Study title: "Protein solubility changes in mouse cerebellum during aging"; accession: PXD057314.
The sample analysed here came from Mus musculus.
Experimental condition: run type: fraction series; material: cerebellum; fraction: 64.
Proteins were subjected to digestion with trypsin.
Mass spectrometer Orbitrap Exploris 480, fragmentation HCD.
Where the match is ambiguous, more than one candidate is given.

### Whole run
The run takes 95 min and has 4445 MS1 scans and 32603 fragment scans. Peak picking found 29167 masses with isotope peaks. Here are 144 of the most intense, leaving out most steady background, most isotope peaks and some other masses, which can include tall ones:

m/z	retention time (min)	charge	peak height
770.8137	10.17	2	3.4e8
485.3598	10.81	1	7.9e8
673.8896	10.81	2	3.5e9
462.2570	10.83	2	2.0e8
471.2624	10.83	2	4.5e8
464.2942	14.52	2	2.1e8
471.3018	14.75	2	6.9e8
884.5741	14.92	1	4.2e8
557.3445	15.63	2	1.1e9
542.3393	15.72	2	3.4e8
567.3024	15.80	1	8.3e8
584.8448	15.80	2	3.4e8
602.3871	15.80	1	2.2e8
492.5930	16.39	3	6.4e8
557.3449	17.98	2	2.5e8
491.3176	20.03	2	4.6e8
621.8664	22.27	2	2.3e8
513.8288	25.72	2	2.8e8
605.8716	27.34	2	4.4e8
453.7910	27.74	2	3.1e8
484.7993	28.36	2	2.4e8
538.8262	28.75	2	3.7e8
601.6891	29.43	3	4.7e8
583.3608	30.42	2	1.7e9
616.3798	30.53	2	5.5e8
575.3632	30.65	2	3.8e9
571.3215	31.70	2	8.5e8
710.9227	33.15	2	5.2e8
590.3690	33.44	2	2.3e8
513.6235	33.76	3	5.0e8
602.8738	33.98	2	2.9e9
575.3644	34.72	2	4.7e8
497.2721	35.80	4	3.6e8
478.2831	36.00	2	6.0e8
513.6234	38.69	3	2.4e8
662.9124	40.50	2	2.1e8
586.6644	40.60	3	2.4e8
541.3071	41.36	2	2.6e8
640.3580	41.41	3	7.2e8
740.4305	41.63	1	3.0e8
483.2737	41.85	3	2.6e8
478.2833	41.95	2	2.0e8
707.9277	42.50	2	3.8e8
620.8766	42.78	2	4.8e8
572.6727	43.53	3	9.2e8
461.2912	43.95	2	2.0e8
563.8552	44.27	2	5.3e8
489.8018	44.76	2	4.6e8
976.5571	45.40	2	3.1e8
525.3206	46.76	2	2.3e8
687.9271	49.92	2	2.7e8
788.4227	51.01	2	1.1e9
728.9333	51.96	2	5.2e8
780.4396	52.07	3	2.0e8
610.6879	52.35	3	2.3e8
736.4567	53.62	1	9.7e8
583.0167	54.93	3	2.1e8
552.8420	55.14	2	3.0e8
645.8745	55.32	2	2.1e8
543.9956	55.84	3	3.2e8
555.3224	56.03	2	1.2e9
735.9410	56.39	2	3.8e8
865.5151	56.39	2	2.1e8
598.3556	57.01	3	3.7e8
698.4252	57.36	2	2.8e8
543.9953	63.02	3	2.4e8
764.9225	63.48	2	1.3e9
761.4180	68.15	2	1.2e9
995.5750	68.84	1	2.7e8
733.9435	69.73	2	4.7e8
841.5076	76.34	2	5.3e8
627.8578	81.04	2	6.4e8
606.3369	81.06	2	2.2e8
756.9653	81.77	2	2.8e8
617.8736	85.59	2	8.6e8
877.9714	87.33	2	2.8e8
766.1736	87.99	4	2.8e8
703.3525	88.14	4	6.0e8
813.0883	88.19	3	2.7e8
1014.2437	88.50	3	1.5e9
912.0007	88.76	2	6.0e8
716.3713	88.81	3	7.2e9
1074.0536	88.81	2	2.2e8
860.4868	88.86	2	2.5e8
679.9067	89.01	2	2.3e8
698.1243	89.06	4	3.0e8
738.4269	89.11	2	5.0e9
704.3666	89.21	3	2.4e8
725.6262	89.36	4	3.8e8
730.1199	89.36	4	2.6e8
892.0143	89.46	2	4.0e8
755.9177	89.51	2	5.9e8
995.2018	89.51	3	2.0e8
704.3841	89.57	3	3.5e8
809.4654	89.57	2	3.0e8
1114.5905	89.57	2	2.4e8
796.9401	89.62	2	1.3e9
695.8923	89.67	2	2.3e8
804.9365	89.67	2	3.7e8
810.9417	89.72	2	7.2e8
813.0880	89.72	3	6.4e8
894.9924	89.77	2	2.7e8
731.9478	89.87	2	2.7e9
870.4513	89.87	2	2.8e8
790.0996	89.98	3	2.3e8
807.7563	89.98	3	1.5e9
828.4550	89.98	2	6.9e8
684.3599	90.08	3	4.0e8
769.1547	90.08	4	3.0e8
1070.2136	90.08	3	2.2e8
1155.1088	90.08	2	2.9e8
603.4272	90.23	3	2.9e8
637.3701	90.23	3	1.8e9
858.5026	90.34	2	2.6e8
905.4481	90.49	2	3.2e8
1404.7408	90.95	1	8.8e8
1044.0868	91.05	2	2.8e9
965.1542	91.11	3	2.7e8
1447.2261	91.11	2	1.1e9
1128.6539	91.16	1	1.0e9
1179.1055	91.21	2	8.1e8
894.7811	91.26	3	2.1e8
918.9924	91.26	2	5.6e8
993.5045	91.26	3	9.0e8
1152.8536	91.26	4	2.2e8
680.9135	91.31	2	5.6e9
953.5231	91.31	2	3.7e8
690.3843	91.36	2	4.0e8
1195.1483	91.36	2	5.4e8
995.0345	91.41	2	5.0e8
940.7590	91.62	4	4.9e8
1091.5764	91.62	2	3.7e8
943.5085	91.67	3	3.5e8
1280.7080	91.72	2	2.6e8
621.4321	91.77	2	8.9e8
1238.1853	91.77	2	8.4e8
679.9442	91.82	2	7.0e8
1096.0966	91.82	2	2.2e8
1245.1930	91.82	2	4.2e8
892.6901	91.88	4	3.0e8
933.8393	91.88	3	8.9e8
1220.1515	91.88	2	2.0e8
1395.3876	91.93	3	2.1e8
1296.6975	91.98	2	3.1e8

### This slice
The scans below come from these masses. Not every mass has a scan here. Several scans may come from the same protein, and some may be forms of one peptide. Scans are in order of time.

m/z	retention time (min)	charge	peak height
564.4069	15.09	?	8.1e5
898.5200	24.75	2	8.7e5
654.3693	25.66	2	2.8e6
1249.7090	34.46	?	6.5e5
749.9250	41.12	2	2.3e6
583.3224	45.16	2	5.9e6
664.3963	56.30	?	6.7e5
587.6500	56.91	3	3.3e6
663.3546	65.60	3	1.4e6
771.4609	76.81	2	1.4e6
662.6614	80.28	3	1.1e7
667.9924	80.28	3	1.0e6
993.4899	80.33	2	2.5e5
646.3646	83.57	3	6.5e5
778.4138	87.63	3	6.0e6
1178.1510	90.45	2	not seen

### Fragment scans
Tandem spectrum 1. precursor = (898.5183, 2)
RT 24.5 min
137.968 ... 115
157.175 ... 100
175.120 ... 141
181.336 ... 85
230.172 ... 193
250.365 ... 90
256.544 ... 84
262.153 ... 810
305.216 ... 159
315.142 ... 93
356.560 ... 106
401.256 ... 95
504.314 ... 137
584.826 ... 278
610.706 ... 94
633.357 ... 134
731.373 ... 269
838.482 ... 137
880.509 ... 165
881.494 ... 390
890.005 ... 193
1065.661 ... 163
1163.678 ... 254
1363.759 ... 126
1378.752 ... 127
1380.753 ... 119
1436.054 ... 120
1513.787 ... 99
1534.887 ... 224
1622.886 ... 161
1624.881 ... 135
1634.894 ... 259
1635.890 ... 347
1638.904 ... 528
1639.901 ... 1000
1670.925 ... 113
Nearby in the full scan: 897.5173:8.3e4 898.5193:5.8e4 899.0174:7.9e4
Labelled peaks: y2 262.153 | y7 731.373 | y8 1163.678 | b9 1534.887 | prec-NH3 2+ 890.005 | b4 1065.661 | intact tag 305.216 | y1 175.120 | b2 504.314 | b3 633.357 | y10 1363.759
Candidate sequences:
#1 (tmtpro)-QAEK(tmtpro)PVASDSR | 0.99
Source protein: Ryanodine receptor 2 (Ryr2, E9Q401)

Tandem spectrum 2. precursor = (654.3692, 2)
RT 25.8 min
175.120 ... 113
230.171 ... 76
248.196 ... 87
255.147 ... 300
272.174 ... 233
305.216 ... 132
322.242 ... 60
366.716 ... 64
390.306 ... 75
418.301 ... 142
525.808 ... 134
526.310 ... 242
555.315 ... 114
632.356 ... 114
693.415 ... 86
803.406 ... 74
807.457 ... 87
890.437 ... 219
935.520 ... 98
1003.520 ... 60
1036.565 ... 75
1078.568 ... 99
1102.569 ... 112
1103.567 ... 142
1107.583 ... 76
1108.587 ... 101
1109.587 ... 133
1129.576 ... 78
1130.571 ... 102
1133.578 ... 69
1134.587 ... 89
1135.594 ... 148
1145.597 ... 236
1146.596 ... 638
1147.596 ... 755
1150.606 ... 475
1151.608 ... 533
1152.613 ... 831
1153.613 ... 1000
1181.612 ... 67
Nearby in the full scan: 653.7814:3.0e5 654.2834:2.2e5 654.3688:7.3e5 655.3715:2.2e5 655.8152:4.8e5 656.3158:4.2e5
Labelled peaks: y2-NH3 255.147 | y2 272.174 | y9 890.437 | b1 418.301 | intact tag 305.216 | y1 175.120 | b7 935.520 | b6 807.457 | b4 693.415 | b8 1036.565 | a1 390.306 | y8 803.406
Candidate sequences:
#1 (tmtpro)-LSSTGGQTPR | 0.99
Source protein: Protein IWS1 homolog (Iws1, Q8C1D8)

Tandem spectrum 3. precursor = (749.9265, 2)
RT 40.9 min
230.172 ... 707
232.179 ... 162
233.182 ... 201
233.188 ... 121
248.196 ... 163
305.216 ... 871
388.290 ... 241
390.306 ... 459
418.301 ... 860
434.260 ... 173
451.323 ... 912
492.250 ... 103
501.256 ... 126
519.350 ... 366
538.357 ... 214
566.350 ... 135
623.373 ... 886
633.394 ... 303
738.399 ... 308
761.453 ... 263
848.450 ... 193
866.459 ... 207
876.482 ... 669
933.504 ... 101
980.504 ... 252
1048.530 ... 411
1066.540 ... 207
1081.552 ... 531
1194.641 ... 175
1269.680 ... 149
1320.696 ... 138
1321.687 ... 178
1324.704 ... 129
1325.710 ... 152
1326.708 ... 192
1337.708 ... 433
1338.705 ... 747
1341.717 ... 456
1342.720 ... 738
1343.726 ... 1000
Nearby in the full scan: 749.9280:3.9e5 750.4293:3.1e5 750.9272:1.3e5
Labelled peaks: y1 451.323 | y3 623.373 | intact tag 305.216 | b1 418.301 | b5 876.482 | y7 1081.552 | a1 390.306 | b7 1048.530 | b2 519.350 | y4 738.399 | b3 633.394 | b4 761.453 | y6 980.504 | y5 866.459 | y5-H2O 848.450 | y2 566.350 | b6 933.504
Candidate sequences:
#1 (tmtpro)-ITNQDGDK(tmtpro) | 0.99
Source protein: Sodium-coupled neutral amino acid symporter 1 (Slc38a1, Q8K2P7)

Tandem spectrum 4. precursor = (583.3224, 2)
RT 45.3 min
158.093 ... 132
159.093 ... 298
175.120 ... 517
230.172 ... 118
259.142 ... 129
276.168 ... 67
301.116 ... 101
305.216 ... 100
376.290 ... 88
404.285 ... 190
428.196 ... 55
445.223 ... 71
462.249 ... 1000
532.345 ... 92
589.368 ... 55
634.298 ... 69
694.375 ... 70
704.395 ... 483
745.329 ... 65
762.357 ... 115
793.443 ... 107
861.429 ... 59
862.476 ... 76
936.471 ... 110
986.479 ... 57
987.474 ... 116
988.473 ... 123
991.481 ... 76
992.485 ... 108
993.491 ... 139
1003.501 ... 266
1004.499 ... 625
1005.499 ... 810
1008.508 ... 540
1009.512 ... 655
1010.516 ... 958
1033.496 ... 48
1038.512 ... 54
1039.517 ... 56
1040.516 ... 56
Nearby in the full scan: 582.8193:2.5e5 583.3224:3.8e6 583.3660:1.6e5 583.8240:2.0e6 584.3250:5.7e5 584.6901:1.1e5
Labelled peaks: y3 462.249 | y1 175.120 | b4 704.395 | immonium W 159.093 | b1 404.285 | y1-NH3 158.093 | y2-NH3 259.142 | y6 762.357 | internal-QGD 301.116 | intact tag 305.216 | b2 532.345 | a1 376.290 | y3-NH3 445.223 | y5 634.298 | y2 276.168 | y6-NH3 745.329 | b3 589.368
Candidate sequences:
#1 (tmtpro)-VQGDWTR | 0.99
Source protein: Inositol polyphosphate 5-phosphatase OCRL (Ocrl, Q6NVF0)

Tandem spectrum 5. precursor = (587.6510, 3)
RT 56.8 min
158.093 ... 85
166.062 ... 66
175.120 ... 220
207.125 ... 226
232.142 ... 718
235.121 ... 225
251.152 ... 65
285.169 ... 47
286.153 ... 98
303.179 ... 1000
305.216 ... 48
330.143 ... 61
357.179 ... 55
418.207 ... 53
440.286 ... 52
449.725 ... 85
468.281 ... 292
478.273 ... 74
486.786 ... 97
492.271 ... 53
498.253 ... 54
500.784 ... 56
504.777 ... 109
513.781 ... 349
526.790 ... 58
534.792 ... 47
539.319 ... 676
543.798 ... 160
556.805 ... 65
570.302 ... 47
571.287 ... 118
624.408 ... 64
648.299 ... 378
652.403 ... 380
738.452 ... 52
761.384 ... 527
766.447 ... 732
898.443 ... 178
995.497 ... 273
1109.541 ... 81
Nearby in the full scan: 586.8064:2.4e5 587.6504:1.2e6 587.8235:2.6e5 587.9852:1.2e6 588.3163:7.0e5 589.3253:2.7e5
Labelled peaks: y2 303.179 | b4 766.447 | b2 539.319 | y6 761.384 | b3 652.403 | y5 648.299 | b1 468.281 | y8 995.497 | internal-PH-CO 207.125 | internal-PH 235.121 | y1 175.120 | y7 898.443 | y2-NH3 286.153 | y7 2+ 449.725 | y1-NH3 158.093 | y9 1109.541 | internal-HL 251.152 | a3 624.408 | b6 2+ 500.784 | y8 2+ 498.253 | y3 418.207 | b6-NH3 2+ 492.271 | a4 738.452 | a1 440.286 | intact tag 305.216 | y2-H2O 285.169
Candidate sequences:
#1 (tmtpro)-YAINPHLTEDQR | 0.99
Source protein: RNA-binding protein NOB1 (Nob1, Q8BW10)

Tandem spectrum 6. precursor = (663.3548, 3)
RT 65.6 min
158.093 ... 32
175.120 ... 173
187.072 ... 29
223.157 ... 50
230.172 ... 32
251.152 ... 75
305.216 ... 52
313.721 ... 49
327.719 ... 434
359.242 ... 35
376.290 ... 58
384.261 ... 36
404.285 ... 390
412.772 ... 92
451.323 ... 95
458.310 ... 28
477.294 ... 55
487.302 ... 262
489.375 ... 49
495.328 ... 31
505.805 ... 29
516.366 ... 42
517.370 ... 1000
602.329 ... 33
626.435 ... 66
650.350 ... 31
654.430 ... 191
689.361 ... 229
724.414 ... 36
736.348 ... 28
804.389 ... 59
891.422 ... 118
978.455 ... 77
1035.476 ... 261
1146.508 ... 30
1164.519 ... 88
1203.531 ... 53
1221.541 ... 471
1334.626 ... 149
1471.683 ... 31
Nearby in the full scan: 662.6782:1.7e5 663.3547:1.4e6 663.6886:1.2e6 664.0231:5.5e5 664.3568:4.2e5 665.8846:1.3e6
Labelled peaks: b2 517.370 | y12 1221.541 | b3 2+ 327.719 | b1 404.285 | y4 487.302 | y10 1035.476 | y6 689.361 | b3 654.430 | y1 175.120 | y13 1334.626 | y8 891.422 | b5 2+ 412.772 | y11 1164.519 | y9 978.455 | internal-IH 251.152 | a3 626.435 | y7 804.389 | a1 376.290 | b6 2+ 477.294 | y12-H2O 1203.531 | intact tag 305.216 | internal-IH-CO 223.157 | a2 489.375 | b4 2+ 384.261 | y3 359.242 | y5 602.329 | y1-NH3 158.093 | y14 1471.683 | b10 2+ 650.350 | y11-H2O 1146.508 | b7 2+ 505.805 | internal-GE 187.072 | y14 2+ 736.348
Candidate sequences:
#1 (tmtpro)-VIHLGEGSSDSDQAIR | 0.99
Source protein: Protein FAM234A (Fam234a, Q8C0Z1)

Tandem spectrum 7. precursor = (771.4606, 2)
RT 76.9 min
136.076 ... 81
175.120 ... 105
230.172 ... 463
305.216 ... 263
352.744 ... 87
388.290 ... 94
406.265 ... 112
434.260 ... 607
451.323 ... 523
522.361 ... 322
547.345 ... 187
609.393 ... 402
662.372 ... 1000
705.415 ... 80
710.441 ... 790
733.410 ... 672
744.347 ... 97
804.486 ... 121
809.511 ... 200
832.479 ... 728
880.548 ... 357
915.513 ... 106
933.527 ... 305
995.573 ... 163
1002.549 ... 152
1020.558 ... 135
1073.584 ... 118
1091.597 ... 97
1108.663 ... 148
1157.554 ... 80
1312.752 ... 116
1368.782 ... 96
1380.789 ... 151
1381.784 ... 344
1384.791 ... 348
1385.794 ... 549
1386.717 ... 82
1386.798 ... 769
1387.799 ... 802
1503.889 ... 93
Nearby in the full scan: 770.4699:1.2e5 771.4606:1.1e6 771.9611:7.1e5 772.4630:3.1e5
Labelled peaks: b3 662.372 | y4 710.441 | b5 832.479 | b4 733.410 | b1 434.260 | y1 451.323 | y3 609.393 | y6 880.548 | y2 522.361 | b6 933.527 | intact tag 305.216 | y5 809.511 | b2 547.345 | y7 995.573 | b7-H2O 1002.549 | y8 1108.663 | b7 1020.558 | a5 804.486 | b8-H2O 1073.584 | a1 406.265 | b6-H2O 915.513 | b8 1091.597 | a4 705.415
Candidate sequences:
#1 (tmtpro)-ELDAVTSAK(tmtpro) | 0.99
Source protein: GRIP and coiled-coil domain-containing protein 2 (Gcc2, Q8CHG3)

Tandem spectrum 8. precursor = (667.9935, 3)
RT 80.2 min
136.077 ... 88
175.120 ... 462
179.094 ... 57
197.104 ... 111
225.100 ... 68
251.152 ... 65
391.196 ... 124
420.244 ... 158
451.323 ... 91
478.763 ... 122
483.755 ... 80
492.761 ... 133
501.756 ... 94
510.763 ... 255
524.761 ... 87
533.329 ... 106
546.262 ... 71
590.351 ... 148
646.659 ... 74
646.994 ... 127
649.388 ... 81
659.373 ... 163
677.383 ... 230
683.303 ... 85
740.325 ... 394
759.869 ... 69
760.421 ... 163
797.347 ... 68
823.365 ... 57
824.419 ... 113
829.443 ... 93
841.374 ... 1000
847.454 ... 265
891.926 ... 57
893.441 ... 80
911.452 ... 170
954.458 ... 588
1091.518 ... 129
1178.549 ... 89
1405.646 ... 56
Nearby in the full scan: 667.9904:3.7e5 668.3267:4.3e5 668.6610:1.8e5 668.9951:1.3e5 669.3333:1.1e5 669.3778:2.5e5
Labelled peaks: y7 841.374 | y8 954.458 | y1 175.120 | y6 740.325 | b6-CH4SO 847.454 | b4 677.383 | b6 911.452 | b4-H2O 659.373 | b5-CH4SO 760.421 | b1 420.244 | b3 590.351 | y9 1091.518 | prec-CH4SO 3+ isotope 646.994 | y3 391.196 | b5 824.419 | internal-SH-CO 197.104 | b2 533.329 | y10 1178.549 | immonium Y 136.077 | b7 2+ 524.761 | y5 683.303 | a4 649.388 | b6-H2O 893.441 | prec-CH4SO 3+ 646.659 | y9 2+ 546.262 | internal-SH 225.100 | internal-HL 251.152 | y7-H2O 823.365 | y13-CH4SO 1405.646
Candidate sequences:
#1 (tmtpro)-DLGSM(ox)SHLTGYETDR | 0.99
Source protein: Ubiquinone biosynthesis monooxygenase COQ6, mitochondrial (Coq6, Q8R1S0)

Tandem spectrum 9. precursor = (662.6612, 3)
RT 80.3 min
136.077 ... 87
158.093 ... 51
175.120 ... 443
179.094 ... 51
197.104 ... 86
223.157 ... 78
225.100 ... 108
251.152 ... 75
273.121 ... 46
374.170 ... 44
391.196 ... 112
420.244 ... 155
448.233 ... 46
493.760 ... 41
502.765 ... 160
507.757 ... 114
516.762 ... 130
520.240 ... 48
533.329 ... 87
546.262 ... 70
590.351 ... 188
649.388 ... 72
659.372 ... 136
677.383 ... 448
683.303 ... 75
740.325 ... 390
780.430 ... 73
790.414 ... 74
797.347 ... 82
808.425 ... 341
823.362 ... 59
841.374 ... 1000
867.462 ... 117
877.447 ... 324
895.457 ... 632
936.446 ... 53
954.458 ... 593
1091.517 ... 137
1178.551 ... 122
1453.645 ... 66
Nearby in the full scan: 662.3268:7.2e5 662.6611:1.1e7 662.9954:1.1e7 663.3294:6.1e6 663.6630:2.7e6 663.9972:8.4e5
Against scan 8, this peptide measures about 16.00 Da lighter. Shared peaks include scan 8's y3, y5, y6, y7, y8, y9, y9 2+ and y10. Shifted by that mass, divided by the ion's charge: scan 8's b5 to 808.425, b6 to 895.457, b7 2+ to 516.762.
Labelled peaks: y7 841.374 | b6 895.457 | y8 954.458 | b4 677.383 | y1 175.120 | y6 740.325 | b5 808.425 | b6-H2O 877.447 | b3 590.351 | b1 420.244 | y9 1091.517 | b4-H2O 659.372 | b7 2+ 516.762 | y10 1178.551 | a6 867.462 | b7-H2O 2+ 507.757 | y3 391.196 | internal-SH 225.100 | immonium Y 136.077 | b2 533.329 | internal-SH-CO 197.104 | internal-HL-CO 223.157 | y5 683.303 | internal-HL 251.152 | b5-H2O 790.414 | a5 780.430 | a4 649.388 | y9 2+ 546.262 | y13 1453.645 | y7-H2O 823.362 | y8-H2O 936.446 | y1-NH3 158.093 | y4 520.240 | y2-NH3 273.121 | y3-NH3 374.170
Candidate sequences:
#1 (tmtpro)-DLGSMSHLTGYETDR | 0.99
Source protein: Ubiquinone biosynthesis monooxygenase COQ6, mitochondrial (Coq6, Q8R1S0)

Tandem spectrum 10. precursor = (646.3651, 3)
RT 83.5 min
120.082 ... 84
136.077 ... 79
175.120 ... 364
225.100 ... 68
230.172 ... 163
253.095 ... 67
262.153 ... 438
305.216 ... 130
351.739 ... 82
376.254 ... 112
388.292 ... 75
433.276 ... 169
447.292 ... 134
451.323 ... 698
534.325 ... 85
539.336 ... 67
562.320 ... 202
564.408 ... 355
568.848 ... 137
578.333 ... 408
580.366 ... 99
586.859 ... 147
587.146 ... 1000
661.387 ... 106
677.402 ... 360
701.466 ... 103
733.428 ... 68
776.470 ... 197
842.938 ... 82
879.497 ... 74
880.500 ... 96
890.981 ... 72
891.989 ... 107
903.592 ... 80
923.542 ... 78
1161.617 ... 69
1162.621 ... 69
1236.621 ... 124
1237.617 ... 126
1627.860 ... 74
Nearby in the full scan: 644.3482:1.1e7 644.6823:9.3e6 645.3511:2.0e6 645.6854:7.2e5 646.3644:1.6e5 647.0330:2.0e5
Labelled peaks: y1 451.323 | b3 578.333 | b4 677.402 | y2 564.408 | b5 776.470 | b2 447.292 | intact tag 305.216 | b9 isotope 1237.617 | b9 1236.621 | b1 376.254 | y3 701.466 | y7 isotope 1162.621 | y7 1161.617
Candidate sequences:
#1 (tmtpro)-AAMVVSEEDHLK(tmtpro) | 0.99
Source protein: Ryanodine receptor 2 (Ryr2, E9Q401)

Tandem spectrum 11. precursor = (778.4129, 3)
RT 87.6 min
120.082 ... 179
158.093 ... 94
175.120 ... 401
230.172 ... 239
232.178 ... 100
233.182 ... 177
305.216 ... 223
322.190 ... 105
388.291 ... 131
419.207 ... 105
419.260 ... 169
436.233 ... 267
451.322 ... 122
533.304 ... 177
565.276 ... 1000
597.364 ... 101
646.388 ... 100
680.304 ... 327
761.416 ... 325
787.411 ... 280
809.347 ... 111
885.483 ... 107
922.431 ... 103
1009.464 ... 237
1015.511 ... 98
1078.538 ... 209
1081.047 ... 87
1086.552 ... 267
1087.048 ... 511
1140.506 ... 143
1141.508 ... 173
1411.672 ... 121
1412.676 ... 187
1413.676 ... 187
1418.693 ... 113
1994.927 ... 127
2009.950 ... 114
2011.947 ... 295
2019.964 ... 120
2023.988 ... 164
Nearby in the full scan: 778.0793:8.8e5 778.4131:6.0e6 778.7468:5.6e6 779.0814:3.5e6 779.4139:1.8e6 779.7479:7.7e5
Labelled peaks: y4 565.276 | y1 175.120 | y5 680.304 | b4 761.416 | y3 436.233 | y8 1009.464 | intact tag 305.216 | immonium F 120.082 | b2 533.304 | y9 isotope 1141.508 | b1 419.260 | y9 1140.506 | y6 809.347 | y2 322.190 | y3-NH3 419.207 | y7 922.431 | b5 2+ 597.364 | b3 646.388 | y1-NH3 158.093
Candidate sequences:
#1 (tmtpro)-NNLDK(tmtpro)MSIEDENFR | 0.99
Source protein: Zinc finger CCCH domain-containing protein 14 (Zc3h14, Q8BJ05)

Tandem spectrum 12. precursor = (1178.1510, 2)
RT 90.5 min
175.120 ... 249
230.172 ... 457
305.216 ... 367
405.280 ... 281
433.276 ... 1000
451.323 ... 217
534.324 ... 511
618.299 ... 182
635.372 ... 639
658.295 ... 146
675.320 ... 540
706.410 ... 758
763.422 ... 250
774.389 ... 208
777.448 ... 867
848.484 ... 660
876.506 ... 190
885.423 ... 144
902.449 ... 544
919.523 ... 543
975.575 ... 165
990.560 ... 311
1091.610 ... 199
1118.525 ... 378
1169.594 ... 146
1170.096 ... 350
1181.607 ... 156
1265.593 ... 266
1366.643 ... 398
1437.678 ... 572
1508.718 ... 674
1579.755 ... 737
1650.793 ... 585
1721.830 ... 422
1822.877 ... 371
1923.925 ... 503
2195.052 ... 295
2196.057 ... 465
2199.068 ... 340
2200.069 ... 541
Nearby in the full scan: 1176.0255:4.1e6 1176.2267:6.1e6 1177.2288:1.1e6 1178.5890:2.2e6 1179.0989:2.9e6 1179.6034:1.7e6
Labelled peaks: intact tag 305.216 | b4 763.422 | y1 451.323 | b5 876.506 | b6 975.575
Candidate sequences:
#1 (tmtpro)-LSEEIVVTPNQDSGMK(tmtpro) | 0.90
Source protein: Zinc finger CCCH domain-containing protein 14 (Zc3h14, Q8BJ05)
Apparently also in the isolation window: (tmtpro)-QTTAAAAATFSEQVGGGSGGAGR (2+, m/z 1178.60): y1 175.120 | b2 534.324 | y8 618.299 | b3 635.372 | y9 675.320 | b4 706.410 | y10 774.389 | b5 777.448 | b6 848.484 | y11 902.449 | b7 919.523 | b8 990.560 | y13 1118.525 | y14 1265.593 | y15 1366.643 | y16 1437.678 | y17 1508.718 | y18 1579.755 | y19 1650.793 | y20 1721.830 | y21 1822.877 | y22 1923.925

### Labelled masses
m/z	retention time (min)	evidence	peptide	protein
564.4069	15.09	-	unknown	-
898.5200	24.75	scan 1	(tmtpro)-QAEK(tmtpro)PVASDSR	Ryr2
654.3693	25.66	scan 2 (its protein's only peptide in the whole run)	(tmtpro)-LSSTGGQTPR	Iws1 (rests on one peptide)
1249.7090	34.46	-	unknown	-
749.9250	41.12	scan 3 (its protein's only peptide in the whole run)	(tmtpro)-ITNQDGDK(tmtpro)	Slc38a1 (rests on one peptide)
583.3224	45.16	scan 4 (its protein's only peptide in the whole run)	(tmtpro)-VQGDWTR	Ocrl (rests on one peptide)
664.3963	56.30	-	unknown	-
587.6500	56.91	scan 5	(tmtpro)-YAINPHLTEDQR	Nob1
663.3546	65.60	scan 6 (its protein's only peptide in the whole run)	(tmtpro)-VIHLGEGSSDSDQAIR	Fam234a (rests on one peptide)
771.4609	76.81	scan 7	(tmtpro)-ELDAVTSAK(tmtpro)	Gcc2
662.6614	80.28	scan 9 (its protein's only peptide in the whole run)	(tmtpro)-DLGSMSHLTGYETDR	Coq6 (rests on one peptide)
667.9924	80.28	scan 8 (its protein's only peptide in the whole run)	(tmtpro)-DLGSM(ox)SHLTGYETDR	Coq6 (rests on one peptide)
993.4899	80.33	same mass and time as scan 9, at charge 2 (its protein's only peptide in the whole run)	(tmtpro)-DLGSMSHLTGYETDR	Coq6 (rests on one peptide)
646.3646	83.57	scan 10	(tmtpro)-AAMVVSEEDHLK(tmtpro)	Ryr2
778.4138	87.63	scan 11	(tmtpro)-NNLDK(tmtpro)MSIEDENFR	Zc3h14
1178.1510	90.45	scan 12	(tmtpro)-LSEEIVVTPNQDSGMK(tmtpro)	Zc3h14

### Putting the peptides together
- Scans 1 and 10: 2 peptides of Ryanodine receptor 2 (Ryr2, E9Q401). These scans cover residues 2042-2052 and 3329-3340 of its 4966 residues.
- Scans 11 and 12: 2 peptides of Zinc finger CCCH domain-containing protein 14 (Zc3h14, Q8BJ05). These scans cover residues 279-292 and 474-489 of its 735 residues.